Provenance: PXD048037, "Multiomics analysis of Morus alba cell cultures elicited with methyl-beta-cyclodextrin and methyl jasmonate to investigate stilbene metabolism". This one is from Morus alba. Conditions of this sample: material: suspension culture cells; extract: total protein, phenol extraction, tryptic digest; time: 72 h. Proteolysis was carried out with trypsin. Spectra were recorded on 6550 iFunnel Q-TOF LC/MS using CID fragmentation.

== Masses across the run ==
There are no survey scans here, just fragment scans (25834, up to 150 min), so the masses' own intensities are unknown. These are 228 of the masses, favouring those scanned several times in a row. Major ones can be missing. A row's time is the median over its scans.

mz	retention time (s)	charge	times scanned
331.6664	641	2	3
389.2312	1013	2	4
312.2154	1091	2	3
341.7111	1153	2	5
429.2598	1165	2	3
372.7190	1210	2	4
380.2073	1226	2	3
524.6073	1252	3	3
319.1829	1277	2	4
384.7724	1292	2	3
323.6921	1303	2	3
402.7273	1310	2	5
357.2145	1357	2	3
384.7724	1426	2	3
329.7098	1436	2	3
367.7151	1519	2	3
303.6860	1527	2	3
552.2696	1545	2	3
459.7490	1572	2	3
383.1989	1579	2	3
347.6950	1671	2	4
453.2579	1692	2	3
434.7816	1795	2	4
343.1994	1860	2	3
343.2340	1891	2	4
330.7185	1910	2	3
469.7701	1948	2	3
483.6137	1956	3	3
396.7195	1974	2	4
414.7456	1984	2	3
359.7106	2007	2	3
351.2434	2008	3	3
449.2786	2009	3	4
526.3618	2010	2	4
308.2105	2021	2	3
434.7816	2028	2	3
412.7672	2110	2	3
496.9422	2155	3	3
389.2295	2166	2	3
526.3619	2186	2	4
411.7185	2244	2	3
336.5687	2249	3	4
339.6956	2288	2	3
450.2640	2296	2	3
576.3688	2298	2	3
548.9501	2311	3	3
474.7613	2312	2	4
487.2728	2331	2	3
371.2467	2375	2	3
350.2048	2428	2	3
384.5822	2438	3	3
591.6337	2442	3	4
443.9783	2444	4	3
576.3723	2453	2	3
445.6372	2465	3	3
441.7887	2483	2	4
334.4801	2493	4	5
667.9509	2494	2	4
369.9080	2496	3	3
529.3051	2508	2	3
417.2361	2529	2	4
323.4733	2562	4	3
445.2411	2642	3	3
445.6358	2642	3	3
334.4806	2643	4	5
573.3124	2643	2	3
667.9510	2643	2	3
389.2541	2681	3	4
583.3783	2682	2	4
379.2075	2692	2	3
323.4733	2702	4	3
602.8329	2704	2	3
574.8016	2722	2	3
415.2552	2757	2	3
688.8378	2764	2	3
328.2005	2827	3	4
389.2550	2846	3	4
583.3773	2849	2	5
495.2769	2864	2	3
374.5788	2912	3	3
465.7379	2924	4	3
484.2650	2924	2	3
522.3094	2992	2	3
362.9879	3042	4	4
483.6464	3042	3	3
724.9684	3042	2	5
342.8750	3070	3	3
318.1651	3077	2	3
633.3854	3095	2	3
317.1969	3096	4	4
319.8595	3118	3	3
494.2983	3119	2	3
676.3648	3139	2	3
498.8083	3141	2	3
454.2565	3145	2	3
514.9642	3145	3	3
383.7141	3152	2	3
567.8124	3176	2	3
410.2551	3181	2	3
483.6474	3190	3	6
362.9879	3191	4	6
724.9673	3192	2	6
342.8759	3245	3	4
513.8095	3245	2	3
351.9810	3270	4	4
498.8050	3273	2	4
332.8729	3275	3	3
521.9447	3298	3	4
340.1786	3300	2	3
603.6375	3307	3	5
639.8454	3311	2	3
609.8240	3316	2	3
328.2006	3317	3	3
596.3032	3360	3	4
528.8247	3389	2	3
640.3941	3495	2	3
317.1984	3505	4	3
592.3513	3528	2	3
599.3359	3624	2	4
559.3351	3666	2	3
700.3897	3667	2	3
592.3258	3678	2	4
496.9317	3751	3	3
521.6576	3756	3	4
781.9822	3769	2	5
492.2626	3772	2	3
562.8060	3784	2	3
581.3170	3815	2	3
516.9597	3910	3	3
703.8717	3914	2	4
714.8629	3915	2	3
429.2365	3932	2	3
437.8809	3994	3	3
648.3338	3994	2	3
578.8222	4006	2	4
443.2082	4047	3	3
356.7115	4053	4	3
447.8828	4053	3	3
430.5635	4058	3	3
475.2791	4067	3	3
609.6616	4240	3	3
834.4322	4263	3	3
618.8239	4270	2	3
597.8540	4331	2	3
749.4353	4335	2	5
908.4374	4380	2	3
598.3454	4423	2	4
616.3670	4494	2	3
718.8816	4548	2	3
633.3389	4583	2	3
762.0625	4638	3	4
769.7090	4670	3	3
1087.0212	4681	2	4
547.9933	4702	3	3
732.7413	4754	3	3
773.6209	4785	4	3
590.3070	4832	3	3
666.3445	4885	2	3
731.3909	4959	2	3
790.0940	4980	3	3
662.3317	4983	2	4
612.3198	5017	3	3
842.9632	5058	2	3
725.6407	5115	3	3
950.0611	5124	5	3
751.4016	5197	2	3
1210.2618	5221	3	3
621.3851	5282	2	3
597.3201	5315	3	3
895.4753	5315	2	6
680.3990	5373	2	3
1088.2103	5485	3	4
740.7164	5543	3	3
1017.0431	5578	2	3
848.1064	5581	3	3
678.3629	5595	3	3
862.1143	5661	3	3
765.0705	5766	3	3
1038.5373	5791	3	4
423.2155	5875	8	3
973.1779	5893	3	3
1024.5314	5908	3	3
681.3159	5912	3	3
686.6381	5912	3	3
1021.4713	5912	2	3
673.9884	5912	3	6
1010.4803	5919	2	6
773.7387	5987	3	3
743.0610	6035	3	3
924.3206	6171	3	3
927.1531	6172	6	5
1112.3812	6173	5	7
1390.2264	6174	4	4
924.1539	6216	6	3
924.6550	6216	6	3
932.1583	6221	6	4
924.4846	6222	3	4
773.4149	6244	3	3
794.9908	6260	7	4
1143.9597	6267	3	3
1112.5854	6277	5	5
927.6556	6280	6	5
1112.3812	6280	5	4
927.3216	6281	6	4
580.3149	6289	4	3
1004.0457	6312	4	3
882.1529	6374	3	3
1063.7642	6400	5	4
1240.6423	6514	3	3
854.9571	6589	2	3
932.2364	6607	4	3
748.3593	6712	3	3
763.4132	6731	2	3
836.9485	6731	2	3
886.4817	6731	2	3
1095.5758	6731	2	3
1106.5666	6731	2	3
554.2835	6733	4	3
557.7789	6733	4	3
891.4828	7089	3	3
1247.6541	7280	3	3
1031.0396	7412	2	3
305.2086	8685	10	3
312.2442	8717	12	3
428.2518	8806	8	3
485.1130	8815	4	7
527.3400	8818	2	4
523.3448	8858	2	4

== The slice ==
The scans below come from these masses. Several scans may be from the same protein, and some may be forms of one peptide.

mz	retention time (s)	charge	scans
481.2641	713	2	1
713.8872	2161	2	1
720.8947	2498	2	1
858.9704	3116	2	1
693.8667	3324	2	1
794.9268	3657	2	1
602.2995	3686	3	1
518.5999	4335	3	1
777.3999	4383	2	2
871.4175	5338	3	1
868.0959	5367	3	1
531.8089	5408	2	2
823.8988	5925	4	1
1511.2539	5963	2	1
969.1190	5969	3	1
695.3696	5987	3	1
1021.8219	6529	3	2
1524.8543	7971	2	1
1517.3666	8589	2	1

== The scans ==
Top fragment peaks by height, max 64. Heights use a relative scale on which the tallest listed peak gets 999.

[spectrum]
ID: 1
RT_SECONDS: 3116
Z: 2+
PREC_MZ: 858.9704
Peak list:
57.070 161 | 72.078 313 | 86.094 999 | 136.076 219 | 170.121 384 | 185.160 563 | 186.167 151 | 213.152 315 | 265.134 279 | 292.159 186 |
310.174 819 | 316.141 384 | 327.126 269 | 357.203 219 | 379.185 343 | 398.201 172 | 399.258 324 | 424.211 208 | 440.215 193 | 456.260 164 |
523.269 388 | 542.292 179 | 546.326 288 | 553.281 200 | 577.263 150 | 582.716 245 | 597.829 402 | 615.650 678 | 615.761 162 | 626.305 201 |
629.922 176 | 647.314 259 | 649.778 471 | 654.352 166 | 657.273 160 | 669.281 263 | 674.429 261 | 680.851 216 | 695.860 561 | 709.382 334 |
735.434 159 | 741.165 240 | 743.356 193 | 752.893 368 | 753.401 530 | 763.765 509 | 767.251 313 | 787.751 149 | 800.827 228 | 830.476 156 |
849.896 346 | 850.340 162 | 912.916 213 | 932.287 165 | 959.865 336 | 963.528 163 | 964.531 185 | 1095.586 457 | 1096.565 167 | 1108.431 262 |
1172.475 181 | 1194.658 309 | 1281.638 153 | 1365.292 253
Assignment: VISGPGDKPMIVVNYK - almost certain
Ion assignments: immonium V at 72.078, immonium L/I at 86.094, immonium Y at 136.076, y2 at 310.174, int(GPGD) at 327.126, int(PGDK) at 398.201, y3 at 424.211, y9 2+ at 546.326, b12 2+ at 597.829, b7 at 626.305, b14-NH3 2+ at 695.860, y13 2+ at 709.382, y6 at 735.434, y14 2+ at 752.893, y14 2+ isotope at 753.401, y8 at 963.528, y8 isotope at 964.531, b11 at 1095.586, b12 at 1194.658

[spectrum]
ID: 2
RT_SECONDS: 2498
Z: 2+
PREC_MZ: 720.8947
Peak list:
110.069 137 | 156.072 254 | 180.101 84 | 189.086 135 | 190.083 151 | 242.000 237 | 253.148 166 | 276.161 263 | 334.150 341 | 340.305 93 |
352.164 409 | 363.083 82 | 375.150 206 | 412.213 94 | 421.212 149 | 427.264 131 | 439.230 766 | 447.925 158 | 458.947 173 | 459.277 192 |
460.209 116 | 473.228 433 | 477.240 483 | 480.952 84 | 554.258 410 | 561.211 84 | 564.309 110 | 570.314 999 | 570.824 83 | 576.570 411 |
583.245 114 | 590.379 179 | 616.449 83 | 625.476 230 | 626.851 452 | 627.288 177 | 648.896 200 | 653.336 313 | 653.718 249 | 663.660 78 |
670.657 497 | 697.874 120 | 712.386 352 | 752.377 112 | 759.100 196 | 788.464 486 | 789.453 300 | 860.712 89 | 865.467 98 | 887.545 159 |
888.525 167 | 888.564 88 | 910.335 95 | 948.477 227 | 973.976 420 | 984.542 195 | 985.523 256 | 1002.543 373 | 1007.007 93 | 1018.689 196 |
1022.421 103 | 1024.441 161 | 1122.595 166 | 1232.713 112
Assignment: unidentified

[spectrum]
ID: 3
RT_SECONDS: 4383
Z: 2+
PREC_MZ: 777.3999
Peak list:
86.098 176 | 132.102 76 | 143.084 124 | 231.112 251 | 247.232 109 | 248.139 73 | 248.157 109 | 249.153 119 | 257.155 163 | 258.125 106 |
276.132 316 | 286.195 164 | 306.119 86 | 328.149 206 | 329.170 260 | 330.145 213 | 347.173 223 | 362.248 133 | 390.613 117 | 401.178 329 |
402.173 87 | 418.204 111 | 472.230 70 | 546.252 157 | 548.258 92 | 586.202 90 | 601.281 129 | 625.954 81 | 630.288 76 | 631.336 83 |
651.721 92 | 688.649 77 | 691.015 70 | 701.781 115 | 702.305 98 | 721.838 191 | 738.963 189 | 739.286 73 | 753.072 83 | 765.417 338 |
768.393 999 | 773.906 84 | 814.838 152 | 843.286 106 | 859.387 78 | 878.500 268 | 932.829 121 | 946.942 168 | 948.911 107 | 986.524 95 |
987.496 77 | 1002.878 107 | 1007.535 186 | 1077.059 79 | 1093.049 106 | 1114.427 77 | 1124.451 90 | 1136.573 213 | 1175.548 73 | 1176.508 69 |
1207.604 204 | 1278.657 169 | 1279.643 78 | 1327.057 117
Assignment: QFAAEEISSMVLTK - almost certain
Ion assignments: immonium L/I at 86.098, a2 at 248.139, y2 at 248.157, b2-H2O at 258.125, b2 at 276.132, b3-NH3 at 330.145, b3 at 347.173, b4-NH3 at 401.178, b4 at 418.204, y7 at 765.417, p-H2O 2+ at 768.393, b8-NH3 at 859.387, y8 at 878.500, y9 at 1007.535, y10 at 1136.573, b11-H2O at 1175.548, b11-NH3 at 1176.508, y11 at 1207.604, y12 at 1278.657

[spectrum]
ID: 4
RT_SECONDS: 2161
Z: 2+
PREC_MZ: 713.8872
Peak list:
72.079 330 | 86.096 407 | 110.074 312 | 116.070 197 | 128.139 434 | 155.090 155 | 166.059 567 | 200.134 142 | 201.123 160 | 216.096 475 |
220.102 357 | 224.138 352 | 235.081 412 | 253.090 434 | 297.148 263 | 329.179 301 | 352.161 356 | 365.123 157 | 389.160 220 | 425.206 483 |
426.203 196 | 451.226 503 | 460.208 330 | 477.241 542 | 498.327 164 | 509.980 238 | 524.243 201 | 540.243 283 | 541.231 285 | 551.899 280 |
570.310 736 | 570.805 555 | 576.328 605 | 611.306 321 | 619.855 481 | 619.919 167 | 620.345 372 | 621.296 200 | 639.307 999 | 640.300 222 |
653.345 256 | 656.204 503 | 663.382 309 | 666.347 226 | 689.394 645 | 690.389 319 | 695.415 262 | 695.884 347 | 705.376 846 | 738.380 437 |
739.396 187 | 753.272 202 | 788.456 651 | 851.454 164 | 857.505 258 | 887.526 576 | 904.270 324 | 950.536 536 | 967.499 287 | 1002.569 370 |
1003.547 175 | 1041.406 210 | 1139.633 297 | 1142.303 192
Assignment: STVHDVVLVGGSTR - almost certain
Ion assignments: immonium V at 72.079, immonium L/I at 86.096, immonium H at 110.074, int(TV) at 201.123, int(VHD) at 352.161, b4 at 425.206, int(VHDV) at 451.226, y5-NH3 at 460.208, y5 at 477.241, b5 at 540.243, y11 2+ at 570.310, y12 2+ at 619.855, b6-H2O at 621.296, b6 at 639.307, y7 at 689.394, p-NH3 2+ at 705.376, b7 at 738.380, y8 at 788.456, b8 at 851.454, y9 at 887.526, b9 at 950.536, y10 at 1002.569, y11 at 1139.633

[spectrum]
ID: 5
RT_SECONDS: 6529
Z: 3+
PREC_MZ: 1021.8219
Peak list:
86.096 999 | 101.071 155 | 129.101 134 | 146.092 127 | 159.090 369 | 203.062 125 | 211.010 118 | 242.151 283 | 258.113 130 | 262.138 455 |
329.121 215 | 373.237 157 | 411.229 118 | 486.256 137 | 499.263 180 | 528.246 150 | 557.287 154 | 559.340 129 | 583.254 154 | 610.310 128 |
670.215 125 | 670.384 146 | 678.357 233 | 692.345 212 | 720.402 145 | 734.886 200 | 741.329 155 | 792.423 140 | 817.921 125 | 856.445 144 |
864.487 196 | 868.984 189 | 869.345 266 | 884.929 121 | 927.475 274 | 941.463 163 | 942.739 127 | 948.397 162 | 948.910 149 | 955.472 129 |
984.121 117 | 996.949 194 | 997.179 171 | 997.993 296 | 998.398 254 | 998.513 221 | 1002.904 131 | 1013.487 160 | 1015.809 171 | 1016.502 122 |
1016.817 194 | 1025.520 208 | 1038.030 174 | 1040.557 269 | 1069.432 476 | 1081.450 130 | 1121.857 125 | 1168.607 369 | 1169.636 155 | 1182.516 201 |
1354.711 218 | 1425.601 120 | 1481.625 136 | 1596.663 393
Assignment: KIEDAIDAAIQWLDGNQLAESDEFEDK - almost certain
Ion assignments: immonium L/I at 86.096, immonium Q at 101.071, y1-H2O at 129.101, immonium W at 159.090, int(IQ) at 242.151, y2 at 262.138, b4 at 486.256, int(AIQW) at 499.263, b5 at 557.287, y10-NH3 2+ at 583.254, b6 at 670.384, y13 2+ at 741.329, b8 at 856.445, y7 at 869.345, b9 at 927.475, b17 2+ at 941.463, b18 2+ at 997.993, y8 at 998.398, p-H2O 3+ at 1015.809, b10 at 1040.557, y9 at 1069.432, b11 at 1168.607, y10 at 1182.516, b12 at 1354.711, y13 at 1481.625, y14 at 1596.663

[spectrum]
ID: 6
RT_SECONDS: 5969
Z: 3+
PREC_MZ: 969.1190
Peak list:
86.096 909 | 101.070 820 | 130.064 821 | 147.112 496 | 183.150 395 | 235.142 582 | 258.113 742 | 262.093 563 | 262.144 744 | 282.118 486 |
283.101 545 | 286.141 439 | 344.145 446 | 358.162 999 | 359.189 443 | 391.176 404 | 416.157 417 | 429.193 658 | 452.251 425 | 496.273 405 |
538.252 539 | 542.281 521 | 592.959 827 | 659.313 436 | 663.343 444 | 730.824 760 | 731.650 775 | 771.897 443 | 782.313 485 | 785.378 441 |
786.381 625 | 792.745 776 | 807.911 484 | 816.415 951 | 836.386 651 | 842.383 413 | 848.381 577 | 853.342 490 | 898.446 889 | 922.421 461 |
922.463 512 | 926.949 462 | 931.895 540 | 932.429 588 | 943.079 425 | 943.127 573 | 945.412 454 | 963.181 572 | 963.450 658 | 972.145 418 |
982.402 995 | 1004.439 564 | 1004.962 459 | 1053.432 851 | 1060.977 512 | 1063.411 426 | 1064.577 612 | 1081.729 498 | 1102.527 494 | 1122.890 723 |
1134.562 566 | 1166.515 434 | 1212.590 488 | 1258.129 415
Assignment: IEDAIDGAIQWLDGNQLAEADEFEDK - almost certain
Ion assignments: immonium L/I at 86.096, immonium Q at 101.070, y1 at 147.112, y2 at 262.144, b3 at 358.162, y3 at 391.176, b4 at 429.193, y4 at 538.252, b5 at 542.281, y6 at 782.313, b8 at 785.378, y7 at 853.342, b9 at 898.446, y16-NH3 2+ at 931.895, p-NH3 3+ at 963.450, y8 at 982.402, y17 2+ at 1004.439, y9 at 1053.432, y18 2+ at 1060.977, y10 at 1166.515, b11 at 1212.590

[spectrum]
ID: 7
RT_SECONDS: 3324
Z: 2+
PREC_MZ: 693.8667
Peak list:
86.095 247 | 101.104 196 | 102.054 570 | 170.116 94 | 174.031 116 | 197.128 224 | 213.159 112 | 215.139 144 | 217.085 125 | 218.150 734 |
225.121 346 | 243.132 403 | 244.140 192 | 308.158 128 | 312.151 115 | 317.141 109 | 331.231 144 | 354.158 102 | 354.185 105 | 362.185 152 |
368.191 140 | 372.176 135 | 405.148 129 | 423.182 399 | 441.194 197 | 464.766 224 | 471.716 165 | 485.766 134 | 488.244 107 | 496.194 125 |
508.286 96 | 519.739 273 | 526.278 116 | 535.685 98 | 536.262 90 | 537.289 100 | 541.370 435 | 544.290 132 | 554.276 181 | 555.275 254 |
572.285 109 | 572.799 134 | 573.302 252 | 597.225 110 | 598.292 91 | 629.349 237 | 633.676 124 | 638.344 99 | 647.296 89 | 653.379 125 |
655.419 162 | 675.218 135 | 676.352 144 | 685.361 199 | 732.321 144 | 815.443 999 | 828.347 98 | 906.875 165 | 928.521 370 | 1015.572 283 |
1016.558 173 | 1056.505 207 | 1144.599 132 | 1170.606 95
Assignment: ELESIC[Carbamidomethyl]NPIIAK - almost certain
Ion assignments: immonium L/I at 86.095, a1 at 102.054, a2 at 215.139, y2 at 218.150, b2-H2O at 225.121, b2 at 243.132, y3 at 331.231, b3 at 372.176, b4-H2O at 441.194, y8 2+ at 464.766, y9 2+ at 508.286, y5 at 541.370, b5-H2O at 554.276, b5 at 572.285, y10 2+ at 572.799, y11 2+ at 629.349, y6 at 655.419, p-NH3 2+ at 685.361, b6 at 732.321, y7 at 815.443, b7-H2O at 828.347, y8 at 928.521, y9 at 1015.572, b9 at 1056.505, y10 at 1144.599

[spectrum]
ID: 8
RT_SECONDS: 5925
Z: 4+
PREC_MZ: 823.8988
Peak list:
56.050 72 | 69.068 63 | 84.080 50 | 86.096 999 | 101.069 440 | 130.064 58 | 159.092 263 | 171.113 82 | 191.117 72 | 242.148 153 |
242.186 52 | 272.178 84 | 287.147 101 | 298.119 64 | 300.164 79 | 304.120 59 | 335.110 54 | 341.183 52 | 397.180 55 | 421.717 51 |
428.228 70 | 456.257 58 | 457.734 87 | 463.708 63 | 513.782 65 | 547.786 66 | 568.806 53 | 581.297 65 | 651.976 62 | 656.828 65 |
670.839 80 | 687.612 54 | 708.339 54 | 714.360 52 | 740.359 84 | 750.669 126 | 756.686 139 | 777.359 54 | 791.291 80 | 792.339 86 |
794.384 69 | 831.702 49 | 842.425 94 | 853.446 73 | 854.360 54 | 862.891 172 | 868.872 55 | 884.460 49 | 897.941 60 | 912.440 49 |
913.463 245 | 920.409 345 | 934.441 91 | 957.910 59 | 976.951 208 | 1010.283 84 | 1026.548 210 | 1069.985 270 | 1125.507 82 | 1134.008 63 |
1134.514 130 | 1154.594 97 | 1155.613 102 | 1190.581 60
Assignment: KIEDAIDGAIQWLDGNQLAEADEFEDKMK - highly likely
Ion assignments: immonium K-NH3 at 84.080, immonium L/I at 86.096, immonium Q at 101.069, immonium W at 159.092, int(IQ) at 242.148, b2 at 242.186, b8 2+ at 421.717, int(IQW) at 428.228, b10 2+ at 513.782, b11-H2O 2+ at 568.806, b12 2+ at 670.839, y13 2+ at 777.359, b8 at 842.425, y15 2+ at 862.891, b9 at 913.463, y16 2+ at 920.409, y17 2+ at 976.951, b10 at 1026.548, y18 2+ at 1069.985, y19-NH3 2+ at 1125.507, y19 2+ at 1134.008, y19 2+ isotope at 1134.514, b11 at 1154.594

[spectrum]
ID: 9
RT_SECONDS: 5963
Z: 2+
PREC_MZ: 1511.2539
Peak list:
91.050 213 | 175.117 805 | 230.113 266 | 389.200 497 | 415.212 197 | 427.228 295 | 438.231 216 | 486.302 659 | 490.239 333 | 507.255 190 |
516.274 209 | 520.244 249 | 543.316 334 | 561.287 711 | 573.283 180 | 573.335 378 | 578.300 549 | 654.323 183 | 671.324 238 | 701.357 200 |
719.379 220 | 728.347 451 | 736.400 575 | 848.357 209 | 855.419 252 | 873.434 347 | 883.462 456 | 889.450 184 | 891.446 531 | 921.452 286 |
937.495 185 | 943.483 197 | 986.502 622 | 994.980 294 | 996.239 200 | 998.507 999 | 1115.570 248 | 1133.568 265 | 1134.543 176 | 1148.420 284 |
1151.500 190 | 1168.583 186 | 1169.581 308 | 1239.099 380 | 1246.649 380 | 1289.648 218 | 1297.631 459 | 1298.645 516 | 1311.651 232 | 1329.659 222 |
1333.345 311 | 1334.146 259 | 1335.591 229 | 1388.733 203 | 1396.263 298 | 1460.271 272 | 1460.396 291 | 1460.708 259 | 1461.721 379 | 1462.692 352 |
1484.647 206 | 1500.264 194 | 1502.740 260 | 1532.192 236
Assignment: TLSSTAQTTIEIDSLYEGIDFYSPITR - almost certain
Ion assignments: y1 at 175.117, int(QT) at 230.113, b4 at 389.200, y4 at 486.302, b6 at 561.287, y5 at 573.335, b7-H2O at 671.324, y6-NH3 at 719.379, y6 at 736.400, b9-H2O at 873.434, y7 at 883.462, b9 at 891.446, b10-H2O at 986.502, y8 at 998.507, b11-H2O at 1115.570, b11 at 1133.568, y10 at 1168.583, b12 at 1246.649, y11 at 1297.631, y11 isotope at 1298.645, y12 at 1460.708, y12 isotope at 1461.721, p-NH3 2+ at 1502.740

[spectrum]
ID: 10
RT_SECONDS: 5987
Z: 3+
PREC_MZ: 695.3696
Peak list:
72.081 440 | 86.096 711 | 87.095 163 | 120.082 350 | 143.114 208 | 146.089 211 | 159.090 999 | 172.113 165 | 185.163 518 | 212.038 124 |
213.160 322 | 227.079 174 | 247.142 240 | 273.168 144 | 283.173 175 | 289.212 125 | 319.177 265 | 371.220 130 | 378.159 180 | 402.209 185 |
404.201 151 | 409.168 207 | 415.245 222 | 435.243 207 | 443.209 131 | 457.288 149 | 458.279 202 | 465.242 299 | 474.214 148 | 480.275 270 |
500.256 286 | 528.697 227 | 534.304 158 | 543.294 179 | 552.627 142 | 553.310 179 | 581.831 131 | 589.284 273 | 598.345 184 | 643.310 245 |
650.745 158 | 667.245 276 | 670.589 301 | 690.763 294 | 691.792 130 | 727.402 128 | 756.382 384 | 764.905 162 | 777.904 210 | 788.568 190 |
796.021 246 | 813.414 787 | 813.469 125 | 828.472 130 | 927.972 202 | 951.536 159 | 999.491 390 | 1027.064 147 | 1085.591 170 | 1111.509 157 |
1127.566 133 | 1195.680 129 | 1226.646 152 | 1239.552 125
Assignment: IVMIGTLTGAQWGLYDAFK - highly likely
Ion assignments: immonium V at 72.081, immonium L/I at 86.096, immonium F at 120.082, immonium W at 159.090, a2 at 185.163, b2 at 213.160, b4 at 457.288, y8 2+ at 500.256, y5 at 643.310, y6 at 756.382, y7 at 813.414, y17-NH3 2+ at 927.972, y8 at 999.491, b11 at 1085.591, y9 at 1127.566

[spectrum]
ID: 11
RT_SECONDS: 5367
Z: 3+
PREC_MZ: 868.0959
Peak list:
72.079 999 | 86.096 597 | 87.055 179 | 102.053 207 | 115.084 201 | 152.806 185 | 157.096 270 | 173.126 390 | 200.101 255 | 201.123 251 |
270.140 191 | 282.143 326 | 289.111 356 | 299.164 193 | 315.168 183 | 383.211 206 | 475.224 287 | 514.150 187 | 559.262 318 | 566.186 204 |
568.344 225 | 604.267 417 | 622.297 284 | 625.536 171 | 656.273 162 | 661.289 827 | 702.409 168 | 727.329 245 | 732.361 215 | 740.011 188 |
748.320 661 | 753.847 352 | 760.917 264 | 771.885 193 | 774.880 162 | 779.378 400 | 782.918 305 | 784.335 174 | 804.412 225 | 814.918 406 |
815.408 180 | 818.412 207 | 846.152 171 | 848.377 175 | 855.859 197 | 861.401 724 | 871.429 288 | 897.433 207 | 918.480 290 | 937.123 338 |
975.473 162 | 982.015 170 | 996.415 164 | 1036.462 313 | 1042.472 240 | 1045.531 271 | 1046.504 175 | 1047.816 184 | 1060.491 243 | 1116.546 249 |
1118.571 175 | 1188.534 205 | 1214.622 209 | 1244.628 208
Assignment: no peptide assigned

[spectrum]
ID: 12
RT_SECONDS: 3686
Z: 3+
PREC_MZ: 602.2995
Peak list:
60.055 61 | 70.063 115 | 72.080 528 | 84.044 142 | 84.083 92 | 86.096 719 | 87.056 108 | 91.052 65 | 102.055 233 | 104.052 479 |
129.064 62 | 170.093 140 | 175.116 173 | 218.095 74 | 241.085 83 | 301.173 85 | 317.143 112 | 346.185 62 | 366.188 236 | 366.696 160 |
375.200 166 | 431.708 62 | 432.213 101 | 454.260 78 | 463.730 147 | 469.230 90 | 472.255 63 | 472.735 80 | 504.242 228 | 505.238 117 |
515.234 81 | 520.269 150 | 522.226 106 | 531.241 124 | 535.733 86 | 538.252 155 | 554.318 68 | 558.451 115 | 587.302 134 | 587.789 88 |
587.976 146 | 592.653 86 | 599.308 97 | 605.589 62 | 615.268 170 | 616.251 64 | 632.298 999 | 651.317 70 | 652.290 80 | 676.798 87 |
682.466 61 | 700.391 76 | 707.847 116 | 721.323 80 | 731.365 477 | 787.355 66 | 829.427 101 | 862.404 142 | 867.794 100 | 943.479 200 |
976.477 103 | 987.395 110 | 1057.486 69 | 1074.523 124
Assignment: LSKEEIENMVQEAER - almost certain
Ion assignments: immonium V at 72.080, immonium E-H2O at 84.044, immonium L/I at 86.096, immonium N at 87.056, immonium E at 102.055, immonium M at 104.052, y1 at 175.116, y6 2+ at 366.188, y3 at 375.200, y7 2+ at 431.708, b8-NH3 2+ at 463.730, y4 at 504.242, b5 at 587.302, y5-NH3 at 615.268, y5 at 632.298, b11 2+ at 651.317, b6 at 700.391, y6 at 731.365, b7 at 829.427, y7 at 862.404, b8 at 943.479, b9-NH3 at 1057.486, b9 at 1074.523

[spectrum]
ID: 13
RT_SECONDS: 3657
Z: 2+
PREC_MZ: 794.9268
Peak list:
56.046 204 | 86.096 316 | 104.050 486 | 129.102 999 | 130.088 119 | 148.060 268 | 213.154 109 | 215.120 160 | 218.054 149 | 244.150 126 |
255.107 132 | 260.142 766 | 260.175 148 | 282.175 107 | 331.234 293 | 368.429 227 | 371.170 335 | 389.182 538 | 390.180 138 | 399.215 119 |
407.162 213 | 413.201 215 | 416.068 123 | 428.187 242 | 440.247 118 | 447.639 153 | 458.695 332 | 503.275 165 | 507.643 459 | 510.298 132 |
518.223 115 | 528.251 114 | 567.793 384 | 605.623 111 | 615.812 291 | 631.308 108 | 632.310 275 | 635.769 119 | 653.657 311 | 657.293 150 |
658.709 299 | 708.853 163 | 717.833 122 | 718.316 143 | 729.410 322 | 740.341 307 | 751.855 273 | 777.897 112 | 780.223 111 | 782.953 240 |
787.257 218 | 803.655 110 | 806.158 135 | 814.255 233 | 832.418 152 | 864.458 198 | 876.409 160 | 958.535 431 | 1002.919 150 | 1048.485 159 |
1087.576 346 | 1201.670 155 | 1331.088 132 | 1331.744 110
Assignment: MKELESICNPIIAK - almost certain
Ion assignments: immonium L/I at 86.096, immonium M at 104.050, y1-H2O at 129.102, y1-NH3 at 130.088, b2 at 260.142, y3 at 331.234, b3-H2O at 371.170, b3 at 389.182, b5 at 631.308, y13 2+ at 729.410, y9 at 958.535, b9 at 1048.485, y10 at 1087.576

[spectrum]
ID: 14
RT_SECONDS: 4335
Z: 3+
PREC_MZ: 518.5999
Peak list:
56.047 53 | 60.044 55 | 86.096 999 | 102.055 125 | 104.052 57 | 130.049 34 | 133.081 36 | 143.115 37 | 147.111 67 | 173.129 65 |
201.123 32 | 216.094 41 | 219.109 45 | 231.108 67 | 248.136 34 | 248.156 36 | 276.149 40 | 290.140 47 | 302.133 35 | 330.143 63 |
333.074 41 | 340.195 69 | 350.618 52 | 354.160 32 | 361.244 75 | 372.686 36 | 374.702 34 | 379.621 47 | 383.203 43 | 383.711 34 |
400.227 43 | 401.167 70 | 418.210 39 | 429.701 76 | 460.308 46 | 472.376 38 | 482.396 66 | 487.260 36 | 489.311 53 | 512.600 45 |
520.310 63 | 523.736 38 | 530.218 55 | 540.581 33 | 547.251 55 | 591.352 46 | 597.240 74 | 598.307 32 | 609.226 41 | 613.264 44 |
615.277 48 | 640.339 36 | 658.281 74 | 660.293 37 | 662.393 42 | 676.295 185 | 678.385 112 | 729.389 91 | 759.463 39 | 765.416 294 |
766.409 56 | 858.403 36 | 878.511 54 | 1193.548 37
Same neutral mass as scan 3, at another charge. Shared peaks include that scan's b4, y2, y7 and y8.
Assignment: QFAAEEISSMVLTK - almost certain
Ion assignments: immonium S at 60.044, immonium L/I at 86.096, immonium E at 102.055, immonium M at 104.052, y1 at 147.111, int(IS-CO) at 173.129, int(IS) at 201.123, a2 at 248.136, y2 at 248.156, b3-NH3 at 330.143, y3 at 361.244, y7-NH3 2+ at 374.702, int(AAEE) at 401.167, b4 at 418.210, y4 at 460.308, p-H2O 3+ at 512.600, b5-NH3 at 530.218, b5 at 547.251, y5 at 591.352, b6-H2O at 658.281, b6 at 676.295, y6 at 678.385, y7 at 765.416, b8-H2O at 858.403, y8 at 878.511, b11 at 1193.548

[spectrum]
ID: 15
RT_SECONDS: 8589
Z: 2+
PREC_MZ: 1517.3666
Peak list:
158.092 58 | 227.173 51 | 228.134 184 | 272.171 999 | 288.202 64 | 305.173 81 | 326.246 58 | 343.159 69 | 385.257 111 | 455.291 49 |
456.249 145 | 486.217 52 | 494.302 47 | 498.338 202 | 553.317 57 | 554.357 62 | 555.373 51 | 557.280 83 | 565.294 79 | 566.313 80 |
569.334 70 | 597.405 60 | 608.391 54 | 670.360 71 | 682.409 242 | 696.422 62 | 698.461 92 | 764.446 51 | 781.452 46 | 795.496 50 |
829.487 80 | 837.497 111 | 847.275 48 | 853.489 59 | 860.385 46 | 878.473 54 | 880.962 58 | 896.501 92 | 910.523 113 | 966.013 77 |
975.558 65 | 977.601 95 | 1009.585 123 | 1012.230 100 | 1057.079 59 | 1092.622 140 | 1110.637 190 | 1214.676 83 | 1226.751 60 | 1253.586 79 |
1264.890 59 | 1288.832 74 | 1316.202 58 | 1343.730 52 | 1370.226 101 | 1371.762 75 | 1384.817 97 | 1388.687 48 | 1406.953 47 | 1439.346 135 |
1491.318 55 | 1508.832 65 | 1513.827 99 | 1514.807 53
Assignment: VQDLLLLDVTPLSLGIETAGGVMTVLIPR - about even; alternatively VQDLLLLDVTPLSLGLETAGGVMTVLIPR - about even
Ion assignments, taking the likeliest candidate: y1-NH3 at 158.092, int(LL) at 227.173, b2 at 228.134, y2 at 272.171, b3 at 343.159, y3 at 385.257, b4 at 456.249, y4 at 498.338, b5 at 569.334, y5 at 597.405, b6 at 682.409, y6 at 698.461, b7 at 795.496, y7 at 829.487, b8 at 910.523, b9 at 1009.585, b10-H2O at 1092.622, b10 at 1110.637, y12 at 1214.676, y13 at 1343.730, p-NH3 2+ at 1508.832, y15 at 1513.827

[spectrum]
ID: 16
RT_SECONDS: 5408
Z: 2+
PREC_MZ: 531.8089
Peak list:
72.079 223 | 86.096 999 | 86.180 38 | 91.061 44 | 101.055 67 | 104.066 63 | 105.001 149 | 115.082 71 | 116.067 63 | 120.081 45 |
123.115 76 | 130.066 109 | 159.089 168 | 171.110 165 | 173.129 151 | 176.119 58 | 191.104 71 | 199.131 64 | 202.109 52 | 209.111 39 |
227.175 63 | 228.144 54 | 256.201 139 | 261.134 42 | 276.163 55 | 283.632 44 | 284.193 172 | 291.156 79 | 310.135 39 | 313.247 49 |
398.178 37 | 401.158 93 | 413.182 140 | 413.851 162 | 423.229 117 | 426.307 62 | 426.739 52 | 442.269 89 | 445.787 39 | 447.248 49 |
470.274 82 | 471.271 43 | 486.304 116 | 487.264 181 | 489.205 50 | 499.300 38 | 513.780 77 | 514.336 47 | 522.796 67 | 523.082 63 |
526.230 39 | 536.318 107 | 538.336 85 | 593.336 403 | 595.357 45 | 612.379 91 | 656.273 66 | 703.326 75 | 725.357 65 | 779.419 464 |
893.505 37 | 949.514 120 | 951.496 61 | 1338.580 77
Assignment: LGLWGLFTR - almost certain
Ion assignments: immonium L/I at 86.096, immonium F at 120.081, immonium W at 159.089, b2 at 171.110, a3 at 256.201, y2 at 276.163, b3 at 284.193, y3 at 423.229, b4 at 470.274, p-H2O 2+ at 522.796, y4 at 536.318, y5 at 593.336, y6 at 779.419, y8 at 949.514

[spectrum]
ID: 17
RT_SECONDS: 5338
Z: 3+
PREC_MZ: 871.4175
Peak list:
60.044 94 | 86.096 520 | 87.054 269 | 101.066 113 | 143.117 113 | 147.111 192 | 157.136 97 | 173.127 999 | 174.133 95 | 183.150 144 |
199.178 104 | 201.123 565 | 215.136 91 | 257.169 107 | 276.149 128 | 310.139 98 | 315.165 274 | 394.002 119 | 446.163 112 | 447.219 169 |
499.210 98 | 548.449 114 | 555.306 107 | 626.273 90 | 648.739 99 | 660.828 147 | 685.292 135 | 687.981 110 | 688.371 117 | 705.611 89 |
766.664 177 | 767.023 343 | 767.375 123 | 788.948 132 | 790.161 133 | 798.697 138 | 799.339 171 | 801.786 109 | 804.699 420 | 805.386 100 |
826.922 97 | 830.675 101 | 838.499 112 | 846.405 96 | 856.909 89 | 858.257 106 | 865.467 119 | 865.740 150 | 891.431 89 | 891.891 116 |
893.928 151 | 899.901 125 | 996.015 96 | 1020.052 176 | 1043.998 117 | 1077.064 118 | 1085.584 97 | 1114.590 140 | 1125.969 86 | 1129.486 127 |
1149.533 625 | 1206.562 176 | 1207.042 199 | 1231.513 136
Assignment: no peptide assigned

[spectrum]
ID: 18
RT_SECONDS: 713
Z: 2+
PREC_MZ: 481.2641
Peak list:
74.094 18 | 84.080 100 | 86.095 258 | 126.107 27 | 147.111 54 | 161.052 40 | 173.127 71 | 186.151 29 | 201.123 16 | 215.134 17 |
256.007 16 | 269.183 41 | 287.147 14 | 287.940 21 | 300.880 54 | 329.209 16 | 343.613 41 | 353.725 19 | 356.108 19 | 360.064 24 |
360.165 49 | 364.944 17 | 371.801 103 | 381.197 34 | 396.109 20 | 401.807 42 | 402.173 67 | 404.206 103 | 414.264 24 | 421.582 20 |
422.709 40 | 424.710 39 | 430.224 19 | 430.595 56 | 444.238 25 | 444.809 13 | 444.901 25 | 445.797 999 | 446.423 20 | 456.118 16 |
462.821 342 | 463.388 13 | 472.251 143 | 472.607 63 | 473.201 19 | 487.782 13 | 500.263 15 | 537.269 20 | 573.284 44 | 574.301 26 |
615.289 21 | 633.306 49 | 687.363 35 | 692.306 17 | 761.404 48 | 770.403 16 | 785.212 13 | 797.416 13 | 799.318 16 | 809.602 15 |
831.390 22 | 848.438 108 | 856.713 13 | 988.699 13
Assignment: LSKDEIEK - more likely than not
Ion assignments: immonium K-NH3 at 84.080, immonium L/I at 86.095, y1 at 147.111, a2 at 173.127, b2 at 201.123, b5 2+ at 287.147, b4 at 444.238, p-H2O 2+ at 472.251, y4-H2O at 500.263, b5 at 573.284, y5-H2O at 615.289, y5 at 633.306, y6 at 761.404, b7-H2O at 797.416, y7 at 848.438

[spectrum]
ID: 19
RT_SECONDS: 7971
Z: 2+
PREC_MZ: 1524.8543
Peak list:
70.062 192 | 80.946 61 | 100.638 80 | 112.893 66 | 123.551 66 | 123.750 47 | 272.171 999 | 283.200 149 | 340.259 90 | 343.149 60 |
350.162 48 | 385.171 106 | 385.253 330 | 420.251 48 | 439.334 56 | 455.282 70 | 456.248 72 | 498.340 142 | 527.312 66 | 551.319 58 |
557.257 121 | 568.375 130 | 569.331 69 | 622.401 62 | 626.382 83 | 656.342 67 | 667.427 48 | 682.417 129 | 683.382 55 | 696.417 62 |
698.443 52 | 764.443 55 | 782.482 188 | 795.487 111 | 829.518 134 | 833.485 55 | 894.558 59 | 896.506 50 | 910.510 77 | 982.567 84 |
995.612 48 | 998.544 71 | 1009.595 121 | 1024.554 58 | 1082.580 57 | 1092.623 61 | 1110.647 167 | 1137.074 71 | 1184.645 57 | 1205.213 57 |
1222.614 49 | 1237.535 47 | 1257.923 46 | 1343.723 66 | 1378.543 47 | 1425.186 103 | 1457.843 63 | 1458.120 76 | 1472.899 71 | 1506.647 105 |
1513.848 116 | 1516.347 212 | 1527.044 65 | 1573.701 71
Assignment: VQDLLLLDVTPLSQGLETAGGVMTVLIPR - highly likely
Ion assignments: y2 at 272.171, int(LLL) at 340.259, y3 at 385.253, b4 at 456.248, y4 at 498.340, b5-H2O at 551.319, b5 at 569.331, b6 at 682.417, y6 at 698.443, b7 at 795.487, b8 at 910.510, b9 at 1009.595, b10-H2O at 1092.623, b10 at 1110.647, y13 at 1343.723, y15 at 1513.848, p-NH3 2+ at 1516.347

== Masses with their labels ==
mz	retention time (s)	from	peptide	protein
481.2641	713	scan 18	LSKDEIEK (uncertain)	Heat shock 70 kDa protein 4 (W9R8D4), if the peptide is right
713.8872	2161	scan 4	STVHDVVLVGGSTR	a variant or close relative of Heat shock 70 kDa protein 4 (W9R8D4)
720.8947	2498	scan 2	no label	-
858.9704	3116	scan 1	VISGPGDKPMIVVNYK	Heat shock 70 kDa protein 4 (W9R8D4)
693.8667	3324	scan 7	ELESIC[Carbamidomethyl]NPIIAK	a variant or close relative of Heat shock 70 kDa protein 4 (W9R8D4)
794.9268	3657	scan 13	MKELESICNPIIAK	a variant or close relative of Heat shock 70 kDa protein 4 (W9R8D4)
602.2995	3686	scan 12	LSKEEIENMVQEAER	a variant or close relative of Heat shock 70 kDa protein 4 (W9R8D4)
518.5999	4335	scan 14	QFAAEEISSMVLTK	a variant or close relative of Heat shock 70 kDa protein 4 (W9R8D4)
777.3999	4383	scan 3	QFAAEEISSMVLTK	a variant or close relative of Heat shock 70 kDa protein 4 (W9R8D4)
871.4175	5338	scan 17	no label	-
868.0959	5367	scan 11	no label	-
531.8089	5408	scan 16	LGLWGLFTR	Phosphate carrier protein (W9R8T3)
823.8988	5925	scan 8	KIEDAIDGAIQWLDGNQLAEADEFEDKMK	a variant or close relative of Heat shock 70 kDa protein 4 (W9R8D4)
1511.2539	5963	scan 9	TLSSTAQTTIEIDSLYEGIDFYSPITR	Heat shock 70 kDa protein 4 (W9R8D4)
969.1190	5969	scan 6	IEDAIDGAIQWLDGNQLAEADEFEDK	a variant or close relative of Heat shock 70 kDa protein 4 (W9R8D4)
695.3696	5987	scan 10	IVMIGTLTGAQWGLYDAFK	Phosphate carrier protein (W9R8T3)
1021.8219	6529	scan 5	KIEDAIDAAIQWLDGNQLAESDEFEDK	Heat shock 70 kDa protein 4 (W9R8D4)
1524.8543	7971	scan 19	VQDLLLLDVTPLSQGLETAGGVMTVLIPR	a variant or close relative of Heat shock 70 kDa protein 4 (W9R8D4)
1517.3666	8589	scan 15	VQDLLLLDVTPLSLGIETAGGVMTVLIPR (I or L uncertain)	Heat shock 70 kDa protein 4 (W9R8D4)

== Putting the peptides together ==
- Scans 1, 3, 4, 5, 6, 7, 8, 9, 12, 13, 14, 15 and 19: 12 peptides of Heat shock 70 kDa protein 4 (L484_026318, W9R8D4, Morus notabilis) or of its close relatives. Scan 18 may belong here too.
- Scans 10 and 16: 2 peptides of Phosphate carrier protein (L484_008699, W9R8T3, Morus notabilis). These scans cover residues 314-322 and 328-346 of its 371 residues.